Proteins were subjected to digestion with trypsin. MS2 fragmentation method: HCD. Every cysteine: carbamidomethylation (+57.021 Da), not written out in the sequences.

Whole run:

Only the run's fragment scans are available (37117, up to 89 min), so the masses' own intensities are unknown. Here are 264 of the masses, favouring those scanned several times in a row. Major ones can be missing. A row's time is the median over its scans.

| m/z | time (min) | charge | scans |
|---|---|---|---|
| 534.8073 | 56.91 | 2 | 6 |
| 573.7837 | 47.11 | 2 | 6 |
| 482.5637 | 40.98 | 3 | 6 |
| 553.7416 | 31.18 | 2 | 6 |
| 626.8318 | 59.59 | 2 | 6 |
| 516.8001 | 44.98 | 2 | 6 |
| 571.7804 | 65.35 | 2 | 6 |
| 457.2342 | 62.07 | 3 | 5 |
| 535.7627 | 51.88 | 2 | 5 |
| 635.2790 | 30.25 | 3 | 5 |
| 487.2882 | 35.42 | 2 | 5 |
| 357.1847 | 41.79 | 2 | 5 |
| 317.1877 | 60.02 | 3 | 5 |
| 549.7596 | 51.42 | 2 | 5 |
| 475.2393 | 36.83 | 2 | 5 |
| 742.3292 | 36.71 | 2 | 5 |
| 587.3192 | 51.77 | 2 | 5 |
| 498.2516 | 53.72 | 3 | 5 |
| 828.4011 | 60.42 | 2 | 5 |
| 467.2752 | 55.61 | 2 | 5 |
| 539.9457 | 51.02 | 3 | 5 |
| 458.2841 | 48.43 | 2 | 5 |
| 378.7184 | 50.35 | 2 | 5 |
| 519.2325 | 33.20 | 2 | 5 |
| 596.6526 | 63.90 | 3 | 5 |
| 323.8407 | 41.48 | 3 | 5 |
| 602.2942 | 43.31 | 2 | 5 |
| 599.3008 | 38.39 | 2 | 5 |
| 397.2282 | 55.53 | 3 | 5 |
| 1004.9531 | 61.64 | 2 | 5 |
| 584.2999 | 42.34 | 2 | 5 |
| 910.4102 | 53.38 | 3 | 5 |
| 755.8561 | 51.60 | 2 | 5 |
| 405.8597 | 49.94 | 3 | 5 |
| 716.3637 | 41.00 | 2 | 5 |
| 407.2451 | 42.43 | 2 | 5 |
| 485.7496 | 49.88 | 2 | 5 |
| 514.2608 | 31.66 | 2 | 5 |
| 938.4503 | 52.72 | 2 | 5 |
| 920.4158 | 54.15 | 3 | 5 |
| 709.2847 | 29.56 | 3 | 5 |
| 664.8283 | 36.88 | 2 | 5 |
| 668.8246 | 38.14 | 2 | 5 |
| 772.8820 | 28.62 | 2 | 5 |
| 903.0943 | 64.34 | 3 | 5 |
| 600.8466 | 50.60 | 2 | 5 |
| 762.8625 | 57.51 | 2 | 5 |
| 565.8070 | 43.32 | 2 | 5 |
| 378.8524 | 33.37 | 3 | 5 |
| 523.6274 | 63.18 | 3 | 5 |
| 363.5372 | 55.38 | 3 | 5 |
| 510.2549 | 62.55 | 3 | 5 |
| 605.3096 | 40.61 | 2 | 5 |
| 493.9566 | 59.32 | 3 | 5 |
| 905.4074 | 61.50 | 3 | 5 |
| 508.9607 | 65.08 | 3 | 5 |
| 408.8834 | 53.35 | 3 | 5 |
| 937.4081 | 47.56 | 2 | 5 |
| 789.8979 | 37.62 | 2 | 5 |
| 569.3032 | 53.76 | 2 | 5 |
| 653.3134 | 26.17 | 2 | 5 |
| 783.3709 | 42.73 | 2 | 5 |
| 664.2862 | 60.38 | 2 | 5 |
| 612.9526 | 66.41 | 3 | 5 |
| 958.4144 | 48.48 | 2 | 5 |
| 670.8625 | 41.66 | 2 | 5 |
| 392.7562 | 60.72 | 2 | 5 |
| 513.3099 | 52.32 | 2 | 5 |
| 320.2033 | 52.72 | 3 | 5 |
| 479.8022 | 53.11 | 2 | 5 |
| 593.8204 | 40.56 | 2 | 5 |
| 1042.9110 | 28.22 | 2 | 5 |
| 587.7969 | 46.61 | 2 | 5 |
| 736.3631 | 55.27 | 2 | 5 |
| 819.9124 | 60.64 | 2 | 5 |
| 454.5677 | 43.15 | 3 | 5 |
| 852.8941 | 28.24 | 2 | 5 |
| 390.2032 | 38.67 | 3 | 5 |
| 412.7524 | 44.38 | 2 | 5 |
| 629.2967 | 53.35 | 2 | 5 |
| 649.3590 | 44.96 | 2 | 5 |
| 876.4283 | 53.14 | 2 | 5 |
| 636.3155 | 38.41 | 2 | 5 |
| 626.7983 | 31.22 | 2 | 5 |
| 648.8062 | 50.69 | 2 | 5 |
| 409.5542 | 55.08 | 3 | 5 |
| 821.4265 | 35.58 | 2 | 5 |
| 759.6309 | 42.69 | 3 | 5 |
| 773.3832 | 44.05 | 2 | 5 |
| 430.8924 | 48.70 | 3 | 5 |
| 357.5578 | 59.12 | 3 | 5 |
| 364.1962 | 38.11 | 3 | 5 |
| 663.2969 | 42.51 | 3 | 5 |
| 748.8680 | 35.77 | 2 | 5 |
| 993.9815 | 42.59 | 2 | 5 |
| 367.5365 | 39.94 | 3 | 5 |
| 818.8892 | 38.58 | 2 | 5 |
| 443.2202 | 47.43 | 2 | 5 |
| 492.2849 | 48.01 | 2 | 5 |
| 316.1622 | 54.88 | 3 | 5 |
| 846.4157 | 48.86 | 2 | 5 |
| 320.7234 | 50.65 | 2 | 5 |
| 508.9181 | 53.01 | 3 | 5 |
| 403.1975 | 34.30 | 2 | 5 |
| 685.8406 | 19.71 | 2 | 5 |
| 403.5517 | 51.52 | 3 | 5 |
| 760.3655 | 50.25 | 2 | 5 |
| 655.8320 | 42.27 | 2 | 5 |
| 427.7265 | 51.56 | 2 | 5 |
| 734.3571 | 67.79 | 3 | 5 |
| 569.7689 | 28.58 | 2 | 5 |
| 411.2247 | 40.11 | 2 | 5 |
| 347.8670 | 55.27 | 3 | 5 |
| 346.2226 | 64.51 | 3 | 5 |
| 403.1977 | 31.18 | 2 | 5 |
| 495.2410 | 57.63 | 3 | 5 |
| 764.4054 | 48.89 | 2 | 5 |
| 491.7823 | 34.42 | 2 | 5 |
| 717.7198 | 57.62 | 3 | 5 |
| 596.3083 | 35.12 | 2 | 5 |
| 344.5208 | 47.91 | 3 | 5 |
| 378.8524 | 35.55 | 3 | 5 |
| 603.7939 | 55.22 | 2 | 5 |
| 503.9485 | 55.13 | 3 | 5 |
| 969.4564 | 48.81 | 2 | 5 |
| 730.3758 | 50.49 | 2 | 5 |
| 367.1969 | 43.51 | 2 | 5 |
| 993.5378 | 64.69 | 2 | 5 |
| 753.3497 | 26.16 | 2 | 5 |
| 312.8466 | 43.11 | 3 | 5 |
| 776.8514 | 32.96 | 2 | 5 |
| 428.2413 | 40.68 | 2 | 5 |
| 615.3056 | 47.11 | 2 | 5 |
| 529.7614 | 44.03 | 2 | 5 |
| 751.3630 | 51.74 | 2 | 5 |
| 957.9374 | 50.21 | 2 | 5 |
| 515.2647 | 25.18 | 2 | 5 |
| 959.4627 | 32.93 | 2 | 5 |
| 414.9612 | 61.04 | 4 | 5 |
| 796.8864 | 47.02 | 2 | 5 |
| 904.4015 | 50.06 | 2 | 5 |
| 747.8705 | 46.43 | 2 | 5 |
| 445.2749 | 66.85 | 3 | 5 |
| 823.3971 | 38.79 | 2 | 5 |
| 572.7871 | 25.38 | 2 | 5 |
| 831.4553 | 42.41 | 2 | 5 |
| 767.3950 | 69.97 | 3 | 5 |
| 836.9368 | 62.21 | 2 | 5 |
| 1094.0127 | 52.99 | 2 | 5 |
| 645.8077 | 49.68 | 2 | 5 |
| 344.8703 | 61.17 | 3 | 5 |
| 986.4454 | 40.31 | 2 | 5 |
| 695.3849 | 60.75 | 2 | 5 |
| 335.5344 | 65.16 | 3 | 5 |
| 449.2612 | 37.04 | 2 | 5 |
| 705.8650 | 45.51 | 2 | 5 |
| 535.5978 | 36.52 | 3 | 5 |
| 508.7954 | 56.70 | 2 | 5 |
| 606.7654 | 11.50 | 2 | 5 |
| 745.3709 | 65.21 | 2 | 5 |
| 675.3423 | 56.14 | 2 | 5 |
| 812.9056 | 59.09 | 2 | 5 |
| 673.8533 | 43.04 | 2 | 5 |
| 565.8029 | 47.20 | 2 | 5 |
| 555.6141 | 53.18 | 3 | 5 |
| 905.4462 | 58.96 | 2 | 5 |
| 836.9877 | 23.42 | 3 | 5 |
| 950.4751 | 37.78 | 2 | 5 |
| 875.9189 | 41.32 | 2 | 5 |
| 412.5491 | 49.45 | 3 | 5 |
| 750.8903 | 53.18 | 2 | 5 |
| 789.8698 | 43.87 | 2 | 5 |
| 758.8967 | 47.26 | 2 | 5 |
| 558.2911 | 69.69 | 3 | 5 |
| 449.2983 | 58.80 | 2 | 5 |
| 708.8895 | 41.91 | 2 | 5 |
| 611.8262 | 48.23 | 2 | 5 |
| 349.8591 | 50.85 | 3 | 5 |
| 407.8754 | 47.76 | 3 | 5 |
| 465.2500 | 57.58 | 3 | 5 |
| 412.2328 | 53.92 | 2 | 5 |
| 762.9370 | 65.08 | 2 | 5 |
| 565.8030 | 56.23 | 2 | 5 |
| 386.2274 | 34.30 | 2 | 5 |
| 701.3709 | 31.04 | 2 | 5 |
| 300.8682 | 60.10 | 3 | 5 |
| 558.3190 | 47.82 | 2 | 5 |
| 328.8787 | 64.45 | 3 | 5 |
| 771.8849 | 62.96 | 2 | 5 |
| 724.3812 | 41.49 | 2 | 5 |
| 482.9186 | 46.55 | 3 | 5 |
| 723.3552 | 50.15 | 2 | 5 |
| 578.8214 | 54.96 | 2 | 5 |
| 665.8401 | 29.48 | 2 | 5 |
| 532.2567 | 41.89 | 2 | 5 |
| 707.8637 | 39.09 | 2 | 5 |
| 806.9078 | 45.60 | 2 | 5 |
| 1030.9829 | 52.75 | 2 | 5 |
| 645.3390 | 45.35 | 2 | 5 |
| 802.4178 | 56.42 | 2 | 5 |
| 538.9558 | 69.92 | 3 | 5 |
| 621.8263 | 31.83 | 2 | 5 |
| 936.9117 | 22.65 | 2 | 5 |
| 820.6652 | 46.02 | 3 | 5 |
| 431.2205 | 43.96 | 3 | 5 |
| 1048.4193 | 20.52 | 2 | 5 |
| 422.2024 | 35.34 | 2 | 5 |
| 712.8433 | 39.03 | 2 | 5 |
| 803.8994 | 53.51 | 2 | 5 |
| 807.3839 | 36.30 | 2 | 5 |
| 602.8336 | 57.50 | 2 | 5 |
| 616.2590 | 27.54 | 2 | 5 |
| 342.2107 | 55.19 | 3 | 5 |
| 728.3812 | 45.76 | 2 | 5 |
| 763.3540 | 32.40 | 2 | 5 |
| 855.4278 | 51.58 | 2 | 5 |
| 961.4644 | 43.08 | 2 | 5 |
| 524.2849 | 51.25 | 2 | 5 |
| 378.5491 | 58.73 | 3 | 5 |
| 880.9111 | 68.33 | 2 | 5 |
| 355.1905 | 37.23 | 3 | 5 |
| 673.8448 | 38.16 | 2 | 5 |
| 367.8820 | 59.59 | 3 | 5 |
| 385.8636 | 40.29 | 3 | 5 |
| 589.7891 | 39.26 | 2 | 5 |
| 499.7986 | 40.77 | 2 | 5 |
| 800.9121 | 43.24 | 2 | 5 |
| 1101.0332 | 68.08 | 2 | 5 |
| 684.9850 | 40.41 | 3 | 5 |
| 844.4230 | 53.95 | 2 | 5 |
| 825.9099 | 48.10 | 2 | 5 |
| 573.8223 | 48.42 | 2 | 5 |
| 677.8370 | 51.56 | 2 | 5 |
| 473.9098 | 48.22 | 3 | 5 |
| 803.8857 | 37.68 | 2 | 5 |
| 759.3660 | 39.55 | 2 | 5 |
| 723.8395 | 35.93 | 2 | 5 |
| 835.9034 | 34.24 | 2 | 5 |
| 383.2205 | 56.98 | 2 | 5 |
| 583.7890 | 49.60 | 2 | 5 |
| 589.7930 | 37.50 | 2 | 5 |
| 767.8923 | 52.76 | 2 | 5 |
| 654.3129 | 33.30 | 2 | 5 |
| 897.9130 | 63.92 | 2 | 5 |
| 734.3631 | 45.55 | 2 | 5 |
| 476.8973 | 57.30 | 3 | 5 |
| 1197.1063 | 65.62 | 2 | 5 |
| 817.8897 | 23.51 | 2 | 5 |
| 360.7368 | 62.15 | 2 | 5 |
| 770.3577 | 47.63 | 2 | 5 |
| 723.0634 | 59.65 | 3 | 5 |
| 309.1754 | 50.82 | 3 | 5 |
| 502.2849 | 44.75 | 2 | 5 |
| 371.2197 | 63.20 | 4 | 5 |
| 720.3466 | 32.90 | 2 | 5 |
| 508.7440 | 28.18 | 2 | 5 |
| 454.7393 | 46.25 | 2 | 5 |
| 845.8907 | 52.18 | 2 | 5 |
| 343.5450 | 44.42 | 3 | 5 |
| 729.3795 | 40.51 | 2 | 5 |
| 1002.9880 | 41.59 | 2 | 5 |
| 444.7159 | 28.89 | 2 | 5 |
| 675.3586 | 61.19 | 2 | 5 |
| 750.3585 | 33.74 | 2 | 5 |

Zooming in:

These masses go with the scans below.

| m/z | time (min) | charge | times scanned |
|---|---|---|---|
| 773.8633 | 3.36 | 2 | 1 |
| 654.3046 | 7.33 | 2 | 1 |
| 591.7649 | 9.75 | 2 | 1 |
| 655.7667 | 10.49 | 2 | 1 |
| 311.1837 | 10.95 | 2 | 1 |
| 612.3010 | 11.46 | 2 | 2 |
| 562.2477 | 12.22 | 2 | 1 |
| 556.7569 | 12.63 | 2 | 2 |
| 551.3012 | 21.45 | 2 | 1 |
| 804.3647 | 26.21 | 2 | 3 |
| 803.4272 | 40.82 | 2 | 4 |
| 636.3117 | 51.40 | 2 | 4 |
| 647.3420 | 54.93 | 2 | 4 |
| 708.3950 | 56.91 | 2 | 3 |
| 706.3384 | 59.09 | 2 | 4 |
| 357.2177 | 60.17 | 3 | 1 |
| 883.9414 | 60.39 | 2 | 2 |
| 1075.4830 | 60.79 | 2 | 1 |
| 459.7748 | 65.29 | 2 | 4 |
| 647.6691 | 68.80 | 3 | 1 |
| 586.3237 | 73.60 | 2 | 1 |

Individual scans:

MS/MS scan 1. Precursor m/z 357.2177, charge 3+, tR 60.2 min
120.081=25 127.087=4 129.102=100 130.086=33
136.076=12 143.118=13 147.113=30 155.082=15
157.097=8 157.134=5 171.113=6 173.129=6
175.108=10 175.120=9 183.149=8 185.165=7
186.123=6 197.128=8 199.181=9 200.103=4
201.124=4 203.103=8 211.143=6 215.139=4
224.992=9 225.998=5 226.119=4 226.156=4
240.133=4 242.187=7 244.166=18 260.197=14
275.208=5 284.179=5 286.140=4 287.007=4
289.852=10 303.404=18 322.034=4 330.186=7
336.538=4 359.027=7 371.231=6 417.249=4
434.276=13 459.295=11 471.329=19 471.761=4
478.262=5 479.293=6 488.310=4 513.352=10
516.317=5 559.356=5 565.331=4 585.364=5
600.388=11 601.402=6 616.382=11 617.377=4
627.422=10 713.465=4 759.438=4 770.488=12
Match: TTPGLSPLRK
Estimated confidence: highly likely, 90%
Identified fragments: 147.113 = y1 +K, 513.352 = y4 +PLR, 600.388 = y5 +S, 713.465 = y6 +L, 770.488 = y7 +G, 434.276 = y8^2 +P, 289.852 = y8^3, 203.103 = b2 +TT, 129.102 = y1-H2O, 130.086 = y1-NH3, 175.108 = a2, 565.331 = internal-PGLSPL

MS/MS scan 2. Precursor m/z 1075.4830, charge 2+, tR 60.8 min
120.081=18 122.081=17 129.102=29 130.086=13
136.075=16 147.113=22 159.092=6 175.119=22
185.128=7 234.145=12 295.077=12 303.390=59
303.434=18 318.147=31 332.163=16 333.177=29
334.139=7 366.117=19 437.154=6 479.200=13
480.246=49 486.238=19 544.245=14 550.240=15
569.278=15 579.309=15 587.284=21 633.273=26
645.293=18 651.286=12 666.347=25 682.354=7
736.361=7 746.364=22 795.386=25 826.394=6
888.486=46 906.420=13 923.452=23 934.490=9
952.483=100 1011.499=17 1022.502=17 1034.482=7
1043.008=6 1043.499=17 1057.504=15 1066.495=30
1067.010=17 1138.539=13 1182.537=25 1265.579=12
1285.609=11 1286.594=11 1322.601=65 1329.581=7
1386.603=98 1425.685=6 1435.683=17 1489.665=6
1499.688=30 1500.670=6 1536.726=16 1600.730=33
Match: LAMM(+31.99)ATIGM(+15.99)CVQESVFGEK
Estimated confidence: more likely than not, 65%
Competing matches: LAM(+31.99)MATIGM(+15.99)CVQESVFGEK (less likely, 25%)
The peaks do not settle the modification site.
Identified fragments (top candidate): 147.113 = y1 +K, 333.177 = y3 +GE, 480.246 = y4 +F, 579.309 = y5 +V, 666.347 = y6 +S, 795.386 = y7 +E, 923.452 = y8 +Q, 1022.502 = y9 +V, 1182.537 = y10 +C, 1329.581 = y11 +M(+15.99), 1386.603 = y12 +G, 1499.688 = y13 +I, 1600.730 = y14 +T, 185.128 = b2 +LA, 479.200 = b4 +MM(+31.99), 550.240 = b5 +A, 651.286 = b6 +T, 129.102 = y1-H2O, 130.086 = y1-NH3, 906.420 = y8-NH3, 1265.579 = y11-CH4SO, 1322.601 = y12-CH4SO, 1435.683 = y13-CH4SO, 1536.726 = y14-CH4SO, 633.273 = b6-H2O, 746.364 = b7-H2O, 1066.495 = precursor-H2O^2, 295.077 = internal-MM(+31.99), 318.147 = internal-IGM(+15.99), 334.139 = internal-FGE, 366.117 = internal-AMM(+31.99), 437.154 = internal-AMM(+31.99)A, 120.081 = imm. F

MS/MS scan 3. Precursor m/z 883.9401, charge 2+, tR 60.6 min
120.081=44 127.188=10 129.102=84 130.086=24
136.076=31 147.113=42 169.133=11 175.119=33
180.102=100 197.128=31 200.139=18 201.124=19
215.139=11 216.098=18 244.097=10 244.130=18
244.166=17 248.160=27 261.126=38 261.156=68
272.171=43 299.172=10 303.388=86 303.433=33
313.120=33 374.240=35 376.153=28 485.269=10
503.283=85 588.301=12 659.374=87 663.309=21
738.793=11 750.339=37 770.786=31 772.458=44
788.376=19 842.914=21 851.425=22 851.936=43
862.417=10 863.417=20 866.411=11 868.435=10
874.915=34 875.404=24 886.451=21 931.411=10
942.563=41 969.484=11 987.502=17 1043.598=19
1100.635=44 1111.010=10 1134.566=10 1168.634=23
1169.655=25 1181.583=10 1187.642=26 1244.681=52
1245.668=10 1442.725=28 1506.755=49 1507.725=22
Match: IM(+15.99)DM(+15.99)GSGTGLLGVELNK
Estimated confidence: almost certain, 99%
Identified fragments: 147.113 = y1 +K, 261.156 = y2 +N, 374.240 = y3 +L, 503.283 = y4 +E, 659.374 = y6 +GV, 772.458 = y7 +L, 942.563 = y9 +GL, 1043.598 = y10 +T, 1100.635 = y11 +G, 1244.681 = y13 +GS, 1506.755 = y15 +DM(+15.99), 261.126 = b2 +IM(+15.99), 376.153 = b3 +D, 129.102 = y1-H2O, 130.086 = y1-NH3, 244.130 = y2-NH3, 485.269 = y4-H2O, 1169.655 = y12-H2O, 197.128 = b2-CH4SO, 1442.725 = b15-CH4SO, 851.936 = precursor-CH4SO^2, 216.098 = internal-GTG

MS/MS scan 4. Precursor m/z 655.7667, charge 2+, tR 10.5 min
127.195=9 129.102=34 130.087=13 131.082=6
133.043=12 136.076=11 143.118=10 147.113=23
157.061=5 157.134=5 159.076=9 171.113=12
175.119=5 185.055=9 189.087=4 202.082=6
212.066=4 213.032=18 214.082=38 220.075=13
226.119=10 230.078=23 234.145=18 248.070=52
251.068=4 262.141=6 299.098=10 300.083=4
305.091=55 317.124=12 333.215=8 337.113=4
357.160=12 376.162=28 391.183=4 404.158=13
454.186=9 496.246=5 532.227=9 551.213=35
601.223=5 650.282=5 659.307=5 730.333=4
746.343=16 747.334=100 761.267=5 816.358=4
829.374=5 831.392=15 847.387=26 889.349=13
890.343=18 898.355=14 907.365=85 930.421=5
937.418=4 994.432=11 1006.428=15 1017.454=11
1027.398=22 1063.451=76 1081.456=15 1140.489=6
Match: DNSM(+15.99)TSYM(+31.99)VSK
Estimated confidence: highly likely, 90%
Identified fragments: 147.113 = y1 +K, 234.145 = y2 +S, 333.215 = y3 +V, 496.246 = y4 +M(+31.99), 659.307 = y5 +Y, 746.343 = y6 +S, 847.387 = y7 +T, 994.432 = y8 +M(+15.99), 1081.456 = y9 +S, 230.078 = b2 +DN, 129.102 = y1-H2O, 130.087 = y1-NH3, 829.374 = y7-H2O, 930.421 = y8-CH4SO, 1017.454 = y9-CH4SO, 1063.451 = y9-H2O, 532.227 = y9-H2O^2, 212.066 = b2-H2O, 299.098 = b3-H2O, 300.083 = b3-NH3, 202.082 = a2, 136.076 = imm. Y

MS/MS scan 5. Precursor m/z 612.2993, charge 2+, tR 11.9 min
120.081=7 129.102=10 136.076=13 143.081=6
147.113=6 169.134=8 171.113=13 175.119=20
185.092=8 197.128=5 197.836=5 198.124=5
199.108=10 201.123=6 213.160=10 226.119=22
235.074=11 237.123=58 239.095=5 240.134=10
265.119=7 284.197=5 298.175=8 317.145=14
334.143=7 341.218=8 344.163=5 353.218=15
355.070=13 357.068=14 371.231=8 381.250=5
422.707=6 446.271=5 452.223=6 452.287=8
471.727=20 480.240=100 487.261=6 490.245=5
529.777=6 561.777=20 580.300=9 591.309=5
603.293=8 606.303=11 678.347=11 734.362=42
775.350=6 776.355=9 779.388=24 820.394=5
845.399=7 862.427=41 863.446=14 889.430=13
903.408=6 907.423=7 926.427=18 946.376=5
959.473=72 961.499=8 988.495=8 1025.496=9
Match: TPVM(+15.99)TSSTLDR
Estimated confidence: almost certain, 99%
Identified fragments: 175.119 = y1 +R, 591.309 = y5, 678.347 = y6 +S, 779.388 = y7 +T, 926.427 = y8 +M(+15.99), 1025.496 = y9 +V, 561.777 = y10^2 +P, 199.108 = b2 +TP, 298.175 = b3 +V, 862.427 = y8-CH4SO, 961.499 = y9-CH4SO, 529.777 = y10-CH4SO^2, 171.113 = a2, 580.300 = precursor-CH4SO^2, 603.293 = precursor-H2O^2

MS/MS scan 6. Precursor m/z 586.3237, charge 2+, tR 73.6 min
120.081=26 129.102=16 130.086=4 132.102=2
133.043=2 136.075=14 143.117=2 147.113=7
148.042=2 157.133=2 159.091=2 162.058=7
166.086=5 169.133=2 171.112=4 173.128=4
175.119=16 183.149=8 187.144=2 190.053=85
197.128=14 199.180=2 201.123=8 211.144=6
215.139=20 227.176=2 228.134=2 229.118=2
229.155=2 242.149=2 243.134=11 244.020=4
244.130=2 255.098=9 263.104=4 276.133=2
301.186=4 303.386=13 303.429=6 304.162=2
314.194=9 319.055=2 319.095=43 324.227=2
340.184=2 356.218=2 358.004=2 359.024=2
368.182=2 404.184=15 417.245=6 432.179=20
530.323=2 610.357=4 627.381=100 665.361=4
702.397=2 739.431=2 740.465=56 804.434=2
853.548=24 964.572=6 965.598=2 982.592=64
Match: (+42.01)-M(+15.99)EILPILER
Estimated confidence: almost certain, 99%
Identified fragments: 175.119 = y1 +R, 304.162 = y2 +E, 417.245 = y3 +L, 627.381 = y5 +PI, 314.194 = y5^2, 740.465 = y6 +L, 853.548 = y7 +I, 982.592 = y8 +E, 190.053 = b1 +(+42.01)-M(+15.99), 319.095 = b2 +E, 432.179 = b3 +I, 610.357 = y5-NH3, 964.572 = y8-H2O, 255.098 = b2-CH4SO, 368.182 = b3-CH4SO, 162.058 = a1, 404.184 = a3, 183.149 = internal-LP-CO, 199.180 = internal-IL-CO, 211.144 = internal-LP, 215.139 = internal-EI-CO, 227.176 = internal-IL, 243.134 = internal-EI, 324.227 = internal-ILP, 356.218 = internal-EIL

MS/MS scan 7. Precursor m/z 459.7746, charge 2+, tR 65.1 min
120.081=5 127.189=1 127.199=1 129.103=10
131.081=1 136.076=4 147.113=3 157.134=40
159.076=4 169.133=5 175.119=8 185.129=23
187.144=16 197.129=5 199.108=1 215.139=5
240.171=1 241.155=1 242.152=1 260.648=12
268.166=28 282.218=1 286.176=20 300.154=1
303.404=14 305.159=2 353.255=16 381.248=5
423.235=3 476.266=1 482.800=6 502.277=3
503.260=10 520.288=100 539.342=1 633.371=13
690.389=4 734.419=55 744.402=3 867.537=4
Match: ALTIPTFR
Estimated confidence: almost certain, 99%
Identified fragments: 175.119 = y1 +R, 423.235 = y3 +TF, 520.288 = y4 +P, 260.648 = y4^2, 633.371 = y5 +I, 734.419 = y6 +T, 185.129 = b2 +AL, 286.176 = b3 +T, 305.159 = y2-NH3, 502.277 = y4-H2O, 503.260 = y4-NH3, 268.166 = b3-H2O, 381.248 = b4-H2O, 157.134 = a2, 187.144 = internal-LT-CO, 197.129 = internal-LT-H2O, 199.108 = internal-PT, 215.139 = internal-LT, 120.081 = imm. F

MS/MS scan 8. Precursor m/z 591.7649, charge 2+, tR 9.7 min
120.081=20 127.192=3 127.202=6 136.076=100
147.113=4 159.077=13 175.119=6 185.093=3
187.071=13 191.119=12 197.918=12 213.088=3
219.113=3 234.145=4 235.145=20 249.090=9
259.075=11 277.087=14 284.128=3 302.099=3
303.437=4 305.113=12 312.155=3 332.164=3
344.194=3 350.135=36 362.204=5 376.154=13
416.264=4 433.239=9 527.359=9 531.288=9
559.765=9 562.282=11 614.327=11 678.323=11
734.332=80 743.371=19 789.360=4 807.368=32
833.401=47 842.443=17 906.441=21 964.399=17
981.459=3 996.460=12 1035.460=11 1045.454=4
Match: M(+15.99)EVEM(+15.99)DQIR
Estimated confidence: highly likely, 90%
Identified fragments: 175.119 = y1 +R, 416.264 = y3 +QI, 531.288 = y4 +D, 678.323 = y5 +M(+15.99), 807.368 = y6 +E, 906.441 = y7 +V, 277.087 = b2 +M(+15.99)E, 376.154 = b3 +V, 614.327 = y5-CH4SO, 743.371 = y6-CH4SO, 789.360 = y6-H2O, 213.088 = b2-CH4SO, 259.075 = b2-H2O, 312.155 = b3-CH4SO, 249.090 = a2, 559.765 = precursor-CH4SO^2

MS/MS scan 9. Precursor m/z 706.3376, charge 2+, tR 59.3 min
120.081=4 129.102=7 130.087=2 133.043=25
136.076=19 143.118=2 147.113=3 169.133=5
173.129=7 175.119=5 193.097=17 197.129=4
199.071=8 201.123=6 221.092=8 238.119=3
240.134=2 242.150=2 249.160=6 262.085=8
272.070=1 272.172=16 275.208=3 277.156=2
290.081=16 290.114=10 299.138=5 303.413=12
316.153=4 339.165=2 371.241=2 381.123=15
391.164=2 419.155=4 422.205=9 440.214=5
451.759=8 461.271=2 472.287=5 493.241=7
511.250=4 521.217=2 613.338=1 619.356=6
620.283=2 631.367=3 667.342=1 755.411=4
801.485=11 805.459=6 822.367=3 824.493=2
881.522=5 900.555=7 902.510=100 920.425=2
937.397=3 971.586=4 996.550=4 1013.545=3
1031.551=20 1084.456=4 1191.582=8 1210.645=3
Match: GYCEPVSFTVPR
Estimated confidence: almost certain, 99%
Identified fragments: 175.119 = y1 +R, 272.172 = y2 +P, 371.241 = y3 +V, 472.287 = y4 +T, 619.356 = y5 +F, 805.459 = y7 +VS, 902.510 = y8 +P, 451.759 = y8^2, 1031.551 = y9 +E, 1191.582 = y10 +C, 221.092 = b2 +GY, 381.123 = b3 +C, 1013.545 = y9-H2O, 193.097 = a2, 169.133 = internal-PV-CO, 173.129 = internal-TV-CO, 197.129 = internal-PV, 201.123 = internal-TV, 262.085 = internal-CE-CO, 272.070 = internal-CE-H2O, 290.081 = internal-CE, 120.081 = imm. F, 133.043 = imm. C(cam), 136.076 = imm. Y

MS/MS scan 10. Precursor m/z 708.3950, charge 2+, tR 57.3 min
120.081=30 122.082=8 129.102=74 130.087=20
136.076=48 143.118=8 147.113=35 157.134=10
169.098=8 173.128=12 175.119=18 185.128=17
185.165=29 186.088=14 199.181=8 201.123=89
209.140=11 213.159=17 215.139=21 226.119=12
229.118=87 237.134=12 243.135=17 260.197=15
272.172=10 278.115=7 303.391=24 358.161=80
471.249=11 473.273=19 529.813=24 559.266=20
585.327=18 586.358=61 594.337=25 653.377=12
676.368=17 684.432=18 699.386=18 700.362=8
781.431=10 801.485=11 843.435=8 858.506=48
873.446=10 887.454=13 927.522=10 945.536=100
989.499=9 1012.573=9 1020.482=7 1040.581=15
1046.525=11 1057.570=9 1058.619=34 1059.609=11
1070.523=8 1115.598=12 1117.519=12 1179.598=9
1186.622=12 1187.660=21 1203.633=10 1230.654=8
Match: DLELSGSKPGATLK
Estimated confidence: almost certain, 99%
Identified fragments: 147.113 = y1 +K, 260.197 = y2 +L, 586.358 = y6, 801.485 = y8 +SK, 858.506 = y9 +G, 945.536 = y10 +S, 473.273 = y10^2, 1058.619 = y11 +L, 529.813 = y11^2, 1187.660 = y12 +E, 594.337 = y12^2, 229.118 = b2 +DL, 358.161 = b3 +E, 471.249 = b4 +L, 129.102 = y1-H2O, 130.087 = y1-NH3, 927.522 = y10-H2O, 585.327 = y12-H2O^2, 201.123 = a2, 699.386 = precursor-H2O^2, 215.139 = internal-TL, 226.119 = internal-PGA, 243.135 = internal-LE

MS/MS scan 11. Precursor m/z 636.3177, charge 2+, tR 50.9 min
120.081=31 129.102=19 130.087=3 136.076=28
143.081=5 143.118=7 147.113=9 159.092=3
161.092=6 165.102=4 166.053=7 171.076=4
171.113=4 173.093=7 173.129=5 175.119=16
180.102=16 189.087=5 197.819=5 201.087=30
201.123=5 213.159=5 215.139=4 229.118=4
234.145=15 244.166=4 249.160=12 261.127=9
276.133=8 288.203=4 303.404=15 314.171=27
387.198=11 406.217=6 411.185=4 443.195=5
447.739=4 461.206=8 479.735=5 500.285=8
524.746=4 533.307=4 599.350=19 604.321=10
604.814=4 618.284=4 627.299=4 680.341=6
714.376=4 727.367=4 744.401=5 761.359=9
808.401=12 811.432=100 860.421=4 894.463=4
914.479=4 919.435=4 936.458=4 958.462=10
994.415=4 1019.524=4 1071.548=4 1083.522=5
Match: AELM(+15.99)PDVLPDR
Estimated confidence: almost certain, 99%
Identified fragments: 175.119 = y1 +R, 387.198 = y3 +PD, 500.285 = y4 +L, 599.350 = y5 +V, 714.376 = y6 +D, 811.432 = y7 +P, 406.217 = y7^2, 958.462 = y8 +M(+15.99), 479.735 = y8^2, 1071.548 = y9 +L, 201.087 = b2 +AE, 314.171 = b3 +L, 461.206 = b4 +M(+15.99), 894.463 = y8-CH4SO, 447.739 = y8-CH4SO^2, 443.195 = b4-H2O, 173.093 = a2, 604.321 = precursor-CH4SO^2, 213.159 = internal-VL, 261.127 = internal-LM(+15.99)

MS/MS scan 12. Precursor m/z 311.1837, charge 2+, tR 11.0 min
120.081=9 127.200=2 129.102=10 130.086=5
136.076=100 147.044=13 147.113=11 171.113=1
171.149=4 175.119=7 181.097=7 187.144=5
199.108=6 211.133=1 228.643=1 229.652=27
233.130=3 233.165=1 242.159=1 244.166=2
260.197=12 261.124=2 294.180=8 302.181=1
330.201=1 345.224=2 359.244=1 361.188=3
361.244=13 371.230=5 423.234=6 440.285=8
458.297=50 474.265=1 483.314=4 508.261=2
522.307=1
Match: no peptide assigned

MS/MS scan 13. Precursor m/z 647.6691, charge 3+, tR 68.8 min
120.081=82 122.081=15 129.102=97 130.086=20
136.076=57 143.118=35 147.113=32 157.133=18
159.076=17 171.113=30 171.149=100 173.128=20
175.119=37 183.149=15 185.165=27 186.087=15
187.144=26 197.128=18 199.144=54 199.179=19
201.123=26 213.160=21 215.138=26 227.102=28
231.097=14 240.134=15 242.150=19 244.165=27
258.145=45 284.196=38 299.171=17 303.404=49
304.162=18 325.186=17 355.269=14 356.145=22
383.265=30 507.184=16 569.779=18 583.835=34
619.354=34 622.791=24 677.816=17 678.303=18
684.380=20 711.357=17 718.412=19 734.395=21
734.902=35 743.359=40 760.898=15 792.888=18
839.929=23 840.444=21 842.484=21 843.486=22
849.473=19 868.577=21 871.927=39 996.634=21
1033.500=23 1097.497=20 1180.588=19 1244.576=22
Match: VVSAVLQFGNM(+15.99)AFKEER
Estimated confidence: highly likely, 90%
Identified fragments: 175.119 = y1 +R, 304.162 = y2 +E, 1097.497 = y9, 1244.576 = y10 +F, 622.791 = y10^2, 743.359 = y12^2 +LQ, 792.888 = y13^2 +V, 871.927 = y15^2 +SA, 199.144 = b2 +VV, 1033.500 = y9-CH4SO, 677.816 = y11-H2O^2, 678.303 = y11-NH3^2, 711.357 = y12-CH4SO^2, 760.898 = y13-CH4SO^2, 839.929 = y15-CH4SO^2, 171.149 = a2, 240.134 = internal-VSA-H2O, 258.145 = internal-VSA, 284.196 = internal-AVL, 120.081 = imm. F

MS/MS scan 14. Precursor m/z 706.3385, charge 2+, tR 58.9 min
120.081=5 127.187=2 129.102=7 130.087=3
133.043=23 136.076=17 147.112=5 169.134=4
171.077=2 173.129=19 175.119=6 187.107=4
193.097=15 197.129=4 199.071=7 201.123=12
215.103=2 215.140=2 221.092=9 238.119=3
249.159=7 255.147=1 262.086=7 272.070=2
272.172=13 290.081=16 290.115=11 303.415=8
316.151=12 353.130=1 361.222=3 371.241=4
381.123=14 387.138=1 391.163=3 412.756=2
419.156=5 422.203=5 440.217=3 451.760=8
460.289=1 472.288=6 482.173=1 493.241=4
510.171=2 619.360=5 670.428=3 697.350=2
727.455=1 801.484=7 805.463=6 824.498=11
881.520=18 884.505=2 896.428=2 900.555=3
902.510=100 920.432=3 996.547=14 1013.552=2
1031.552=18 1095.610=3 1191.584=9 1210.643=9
Same precursor as scan 9 and at about the same time. The peaks in common include that scan's y3, y4, y5, y7, y8, y8^2, y9 and y10.
Match: GYCEPVSFTVPR
Estimated confidence: almost certain, 99%
Identified fragments: 175.119 = y1 +R, 272.172 = y2 +P, 371.241 = y3 +V, 472.288 = y4 +T, 619.360 = y5 +F, 805.463 = y7 +VS, 902.510 = y8 +P, 451.760 = y8^2, 1031.552 = y9 +E, 1191.584 = y10 +C, 221.092 = b2 +GY, 381.123 = b3 +C, 510.171 = b4 +E, 255.147 = y2-NH3, 884.505 = y8-H2O, 1013.552 = y9-H2O, 193.097 = a2, 353.130 = a3, 482.173 = a4, 169.134 = internal-PV-CO, 173.129 = internal-TV-CO, 187.107 = internal-VS, 197.129 = internal-PV, 201.123 = internal-TV, 262.086 = internal-CE-CO, 272.070 = internal-CE-H2O, 290.081 = internal-CE, 120.081 = imm. F, 133.043 = imm. C(cam), 136.076 = imm. Y

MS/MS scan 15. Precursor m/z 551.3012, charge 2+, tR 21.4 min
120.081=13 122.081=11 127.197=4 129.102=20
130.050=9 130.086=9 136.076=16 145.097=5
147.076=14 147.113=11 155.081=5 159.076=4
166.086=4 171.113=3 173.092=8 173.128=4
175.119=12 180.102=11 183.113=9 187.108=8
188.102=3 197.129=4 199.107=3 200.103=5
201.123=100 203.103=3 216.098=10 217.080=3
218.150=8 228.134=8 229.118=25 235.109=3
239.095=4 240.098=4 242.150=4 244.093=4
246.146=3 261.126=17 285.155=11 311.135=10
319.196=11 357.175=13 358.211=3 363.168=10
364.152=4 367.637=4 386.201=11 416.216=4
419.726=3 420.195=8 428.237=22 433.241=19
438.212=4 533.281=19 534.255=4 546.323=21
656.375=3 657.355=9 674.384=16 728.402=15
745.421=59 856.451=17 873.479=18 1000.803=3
Match: DLQAQLNTAK
Estimated confidence: almost certain, 99%
Identified fragments: 147.113 = y1 +K, 218.150 = y2 +A, 319.196 = y3 +T, 433.241 = y4 +N, 546.323 = y5 +L, 674.384 = y6 +Q, 745.421 = y7 +A, 873.479 = y8 +Q, 229.118 = b2 +DL, 357.175 = b3 +Q, 129.102 = y1-H2O, 130.086 = y1-NH3, 416.216 = y4-NH3, 656.375 = y6-H2O, 657.355 = y6-NH3, 728.402 = y7-NH3, 856.451 = y8-NH3, 428.237 = y8-H2O^2, 201.123 = a2, 145.097 = internal-TA-CO, 155.081 = internal-TA-H2O, 173.092 = internal-TA, 188.102 = internal-NT-CO, 200.103 = internal-QA, 216.098 = internal-NT, 228.134 = internal-LN, 242.150 = internal-LQ

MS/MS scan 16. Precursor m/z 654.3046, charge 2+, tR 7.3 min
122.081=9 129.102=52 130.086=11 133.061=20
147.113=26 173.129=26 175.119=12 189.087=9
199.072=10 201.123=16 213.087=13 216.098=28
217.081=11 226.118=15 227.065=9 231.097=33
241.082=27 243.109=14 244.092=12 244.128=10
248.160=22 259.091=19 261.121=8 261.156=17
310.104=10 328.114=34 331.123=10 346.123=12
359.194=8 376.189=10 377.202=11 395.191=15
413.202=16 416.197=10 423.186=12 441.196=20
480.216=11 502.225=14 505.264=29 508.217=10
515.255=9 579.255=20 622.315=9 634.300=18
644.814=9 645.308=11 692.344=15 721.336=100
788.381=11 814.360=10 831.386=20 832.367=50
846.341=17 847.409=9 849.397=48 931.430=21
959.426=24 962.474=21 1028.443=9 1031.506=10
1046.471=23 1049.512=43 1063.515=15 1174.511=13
Match: EESLQSEGAETK
Estimated confidence: almost certain, 99%
Identified fragments: 147.113 = y1 +K, 248.160 = y2 +T, 377.202 = y3 +E, 505.264 = y5 +GA, 634.300 = y6 +E, 721.336 = y7 +S, 849.397 = y8 +Q, 962.474 = y9 +L, 1049.512 = y10 +S, 259.091 = b2 +EE, 346.123 = b3 +S, 129.102 = y1-H2O, 130.086 = y1-NH3, 359.194 = y3-H2O, 831.386 = y8-H2O, 832.367 = y8-NH3, 416.197 = y8-H2O^2, 1031.506 = y10-H2O, 241.082 = b2-H2O, 328.114 = b3-H2O, 441.196 = b4-H2O, 231.097 = a2, 645.308 = precursor-H2O^2, 173.129 = internal-SL-CO, 189.087 = internal-ES-CO, 199.072 = internal-ES-H2O, 201.123 = internal-SL, 216.098 = internal-QS, 217.081 = internal-ES

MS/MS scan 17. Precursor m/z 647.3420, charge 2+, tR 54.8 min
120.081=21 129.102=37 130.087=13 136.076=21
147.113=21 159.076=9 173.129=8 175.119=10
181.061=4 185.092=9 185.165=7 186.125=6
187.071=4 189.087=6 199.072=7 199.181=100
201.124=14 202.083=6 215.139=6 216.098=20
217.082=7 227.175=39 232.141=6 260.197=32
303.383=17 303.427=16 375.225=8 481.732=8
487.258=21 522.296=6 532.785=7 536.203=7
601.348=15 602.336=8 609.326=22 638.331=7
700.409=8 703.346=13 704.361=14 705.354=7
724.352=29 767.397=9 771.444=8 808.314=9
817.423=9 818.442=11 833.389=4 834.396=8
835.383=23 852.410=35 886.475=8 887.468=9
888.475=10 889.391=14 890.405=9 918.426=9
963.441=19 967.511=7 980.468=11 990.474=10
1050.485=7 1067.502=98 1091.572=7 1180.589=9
Match: LLSQQDSFDLK
Estimated confidence: almost certain, 99%
Identified fragments: 147.113 = y1 +K, 260.197 = y2 +L, 375.225 = y3 +D, 522.296 = y4 +F, 609.326 = y5 +S, 724.352 = y6 +D, 852.410 = y7 +Q, 980.468 = y8 +Q, 1067.502 = y9 +S, 1180.589 = y10 +L, 227.175 = b2 +LL, 129.102 = y1-H2O, 130.087 = y1-NH3, 834.396 = y7-H2O, 835.383 = y7-NH3, 963.441 = y8-NH3, 481.732 = y8-H2O^2, 1050.485 = y9-NH3, 199.181 = a2, 638.331 = precursor-H2O^2, 173.129 = internal-LS-CO, 201.124 = internal-LS, 216.098 = internal-SQ, 120.081 = imm. F

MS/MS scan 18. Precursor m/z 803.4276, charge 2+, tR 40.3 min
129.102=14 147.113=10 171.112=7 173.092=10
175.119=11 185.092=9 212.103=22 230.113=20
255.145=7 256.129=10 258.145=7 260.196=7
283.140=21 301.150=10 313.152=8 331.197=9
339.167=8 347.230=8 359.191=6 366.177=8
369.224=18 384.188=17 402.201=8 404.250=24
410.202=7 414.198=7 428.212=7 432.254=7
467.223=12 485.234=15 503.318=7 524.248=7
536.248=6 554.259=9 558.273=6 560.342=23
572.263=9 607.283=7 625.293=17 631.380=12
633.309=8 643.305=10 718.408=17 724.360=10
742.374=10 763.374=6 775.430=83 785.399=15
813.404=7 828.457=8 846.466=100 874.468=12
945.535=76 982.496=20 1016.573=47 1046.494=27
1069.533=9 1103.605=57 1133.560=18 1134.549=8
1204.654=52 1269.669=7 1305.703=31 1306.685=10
Match: GATATTSAVAGSAGVGSLK
Estimated confidence: almost certain, 99%
Identified fragments: 147.113 = y1 +K, 260.196 = y2 +L, 347.230 = y3 +S, 404.250 = y4 +G, 503.318 = y5 +V, 560.342 = y6 +G, 631.380 = y7 +A, 718.408 = y8 +S, 775.430 = y9 +G, 846.466 = y10 +A, 945.535 = y11 +V, 1016.573 = y12 +A, 1103.605 = y13 +S, 1204.654 = y14 +T, 1305.703 = y15 +T, 230.113 = b3 +GAT, 301.150 = b4 +A, 402.201 = b5 +T, 129.102 = y1-H2O, 828.457 = y10-H2O, 212.103 = b3-H2O, 283.140 = b4-H2O, 384.188 = b5-H2O, 485.234 = b6-H2O, 572.263 = b7-H2O, 643.305 = b8-H2O, 742.374 = b9-H2O, 813.404 = b10-H2O, 171.112 = internal-AV, 173.092 = internal-AT, 258.145 = internal-SAV, 359.191 = internal-TSAV

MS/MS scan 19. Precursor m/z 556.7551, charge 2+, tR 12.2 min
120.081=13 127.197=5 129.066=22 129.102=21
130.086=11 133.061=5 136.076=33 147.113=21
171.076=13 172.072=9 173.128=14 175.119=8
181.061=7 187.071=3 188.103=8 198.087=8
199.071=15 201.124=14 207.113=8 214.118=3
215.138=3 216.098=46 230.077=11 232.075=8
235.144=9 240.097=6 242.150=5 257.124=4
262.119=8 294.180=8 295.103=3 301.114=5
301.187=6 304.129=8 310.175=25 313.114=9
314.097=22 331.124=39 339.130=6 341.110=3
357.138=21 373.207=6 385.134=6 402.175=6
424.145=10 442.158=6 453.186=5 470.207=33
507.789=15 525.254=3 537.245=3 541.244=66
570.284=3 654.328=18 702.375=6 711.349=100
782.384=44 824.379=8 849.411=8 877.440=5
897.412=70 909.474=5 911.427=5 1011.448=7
Match: TNDAGIACYK
Estimated confidence: almost certain, 99%
Identified fragments: 147.113 = y1 +K, 310.175 = y2 +Y, 470.207 = y3 +C, 541.244 = y4 +A, 654.328 = y5 +I, 711.349 = y6 +G, 782.384 = y7 +A, 897.412 = y8 +D, 1011.448 = y9 +N, 216.098 = b2 +TN, 331.124 = b3 +D, 129.102 = y1-H2O, 130.086 = y1-NH3, 198.087 = b2-H2O, 199.071 = b2-NH3, 313.114 = b3-H2O, 314.097 = b3-NH3, 385.134 = b4-NH3, 442.158 = b5-NH3, 188.103 = a2, 129.066 = internal-AG, 187.071 = internal-DA, 230.077 = internal-ND, 232.075 = internal-AC, 242.150 = internal-AGI, 301.114 = internal-NDA, 136.076 = imm. Y

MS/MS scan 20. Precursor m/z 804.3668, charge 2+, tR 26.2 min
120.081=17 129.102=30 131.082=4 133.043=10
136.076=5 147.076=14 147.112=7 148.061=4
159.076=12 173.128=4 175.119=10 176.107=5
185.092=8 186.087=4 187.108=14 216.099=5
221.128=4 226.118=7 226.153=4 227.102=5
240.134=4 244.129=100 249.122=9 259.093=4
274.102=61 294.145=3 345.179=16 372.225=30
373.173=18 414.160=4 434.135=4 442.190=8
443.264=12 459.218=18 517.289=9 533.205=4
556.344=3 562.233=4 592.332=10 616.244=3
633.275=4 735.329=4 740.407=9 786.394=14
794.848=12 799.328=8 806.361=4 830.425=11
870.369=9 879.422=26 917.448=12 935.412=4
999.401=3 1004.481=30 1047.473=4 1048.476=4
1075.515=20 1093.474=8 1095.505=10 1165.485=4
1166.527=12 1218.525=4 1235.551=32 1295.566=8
Match: SADVCASSCNLAKPQ
Estimated confidence: highly likely, 90%
Identified fragments: 147.076 = y1 +Q, 244.129 = y2 +P, 372.225 = y3 +K, 443.264 = y4 +A, 556.344 = y5 +L, 830.425 = y7 +CN, 917.448 = y8 +S, 1004.481 = y9 +S, 1075.515 = y10 +A, 1235.551 = y11 +C, 159.076 = b2 +SA, 274.102 = b3 +D, 373.173 = b4 +V, 533.205 = b5 +C, 226.118 = y2-H2O, 227.102 = y2-NH3, 1218.525 = y11-NH3, 131.082 = a2, 345.179 = a4, 226.153 = internal-KP, 133.043 = imm. C(cam)

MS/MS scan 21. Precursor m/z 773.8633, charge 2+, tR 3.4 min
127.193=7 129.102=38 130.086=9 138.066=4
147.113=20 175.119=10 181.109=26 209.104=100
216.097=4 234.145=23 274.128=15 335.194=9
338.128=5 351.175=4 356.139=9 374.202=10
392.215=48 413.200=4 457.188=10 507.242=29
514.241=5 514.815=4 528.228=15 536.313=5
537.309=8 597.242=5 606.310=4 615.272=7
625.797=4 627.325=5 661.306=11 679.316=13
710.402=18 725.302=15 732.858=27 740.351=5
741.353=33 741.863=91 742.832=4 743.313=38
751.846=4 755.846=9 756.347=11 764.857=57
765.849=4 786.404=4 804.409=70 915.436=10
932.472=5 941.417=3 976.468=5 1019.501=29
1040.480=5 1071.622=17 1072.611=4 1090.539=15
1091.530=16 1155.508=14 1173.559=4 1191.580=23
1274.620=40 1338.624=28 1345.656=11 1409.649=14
Match: HAM(+15.99)TASQPTVDGTSK
Estimated confidence: almost certain, 99%
Identified fragments: 147.113 = y1 +K, 234.145 = y2 +S, 335.194 = y3 +T, 392.215 = y4 +G, 507.242 = y5 +D, 606.310 = y6 +V, 804.409 = y8 +PT, 932.472 = y9 +Q, 1019.501 = y10 +S, 1090.539 = y11 +A, 1191.580 = y12 +T, 1338.624 = y13 +M(+15.99), 1409.649 = y14 +A, 209.104 = b2 +HA, 356.139 = b3 +M(+15.99), 457.188 = b4 +T, 528.228 = b5 +A, 743.313 = b7 +SQ, 941.417 = b9 +PT, 1040.480 = b10 +V, 1155.508 = b11 +D, 129.102 = y1-H2O, 130.086 = y1-NH3, 374.202 = y4-H2O, 786.404 = y8-H2O, 915.436 = y9-NH3, 1274.620 = y13-CH4SO, 661.306 = y13-NH3^2, 1345.656 = y14-CH4SO, 338.128 = b3-H2O, 597.242 = b6-H2O, 679.316 = b7-CH4SO, 725.302 = b7-H2O, 181.109 = a2, 741.863 = precursor-CH4SO^2, 764.857 = precursor-H2O^2, 216.097 = internal-SQ, 413.200 = internal-PTVD

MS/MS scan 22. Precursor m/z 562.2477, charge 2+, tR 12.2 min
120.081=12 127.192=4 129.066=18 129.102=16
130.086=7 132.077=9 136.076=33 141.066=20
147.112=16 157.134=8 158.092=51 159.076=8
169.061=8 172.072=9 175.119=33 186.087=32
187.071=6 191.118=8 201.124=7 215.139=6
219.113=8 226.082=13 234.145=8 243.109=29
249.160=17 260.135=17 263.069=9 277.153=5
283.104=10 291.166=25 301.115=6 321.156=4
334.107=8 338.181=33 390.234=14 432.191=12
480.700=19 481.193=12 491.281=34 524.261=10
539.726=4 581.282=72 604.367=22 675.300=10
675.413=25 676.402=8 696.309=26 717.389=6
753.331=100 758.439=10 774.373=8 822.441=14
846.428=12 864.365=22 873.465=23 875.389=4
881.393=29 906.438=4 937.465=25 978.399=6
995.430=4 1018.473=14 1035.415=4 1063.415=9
Match: AGNQGDGWYR
Estimated confidence: almost certain, 99%
Identified fragments: 175.119 = y1 +R, 338.181 = y2 +Y, 524.261 = y3 +W, 581.282 = y4 +G, 696.309 = y5 +D, 753.331 = y6 +G, 881.393 = y7 +Q, 995.430 = y8 +N, 129.066 = b2 +AG, 243.109 = b3 +N, 158.092 = y1-NH3, 321.156 = y2-NH3, 864.365 = y7-NH3, 432.191 = y7-H2O^2, 978.399 = y8-NH3, 226.082 = b3-NH3, 172.072 = internal-GN, 186.087 = internal-QG, 301.115 = internal-QGD, 136.076 = imm. Y

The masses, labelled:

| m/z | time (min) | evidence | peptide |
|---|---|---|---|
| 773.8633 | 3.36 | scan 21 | HAM(+15.99)TASQPTVDGTSK |
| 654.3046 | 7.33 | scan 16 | EESLQSEGAETK |
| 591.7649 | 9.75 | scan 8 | M(+15.99)EVEM(+15.99)DQIR |
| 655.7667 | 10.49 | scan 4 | DNSM(+15.99)TSYM(+31.99)VSK |
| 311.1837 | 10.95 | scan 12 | unknown |
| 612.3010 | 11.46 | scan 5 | TPVM(+15.99)TSSTLDR |
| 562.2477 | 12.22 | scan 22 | AGNQGDGWYR |
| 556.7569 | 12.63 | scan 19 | TNDAGIACYK |
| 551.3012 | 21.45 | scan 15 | DLQAQLNTAK |
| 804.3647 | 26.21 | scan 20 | SADVCASSCNLAKPQ |
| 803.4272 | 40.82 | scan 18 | GATATTSAVAGSAGVGSLK |
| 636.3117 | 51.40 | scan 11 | AELM(+15.99)PDVLPDR |
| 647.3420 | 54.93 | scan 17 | LLSQQDSFDLK |
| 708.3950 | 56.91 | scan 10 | DLELSGSKPGATLK |
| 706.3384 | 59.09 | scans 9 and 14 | GYCEPVSFTVPR |
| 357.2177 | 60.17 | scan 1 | TTPGLSPLRK |
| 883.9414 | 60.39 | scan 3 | IM(+15.99)DM(+15.99)GSGTGLLGVELNK |
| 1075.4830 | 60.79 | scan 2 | LAMM(+31.99)ATIGM(+15.99)CVQESVFGEK (site uncertain) |
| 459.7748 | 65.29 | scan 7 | ALTIPTFR |
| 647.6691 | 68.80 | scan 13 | VVSAVLQFGNM(+15.99)AFKEER |
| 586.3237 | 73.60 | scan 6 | (+42.01)-M(+15.99)EILPILER |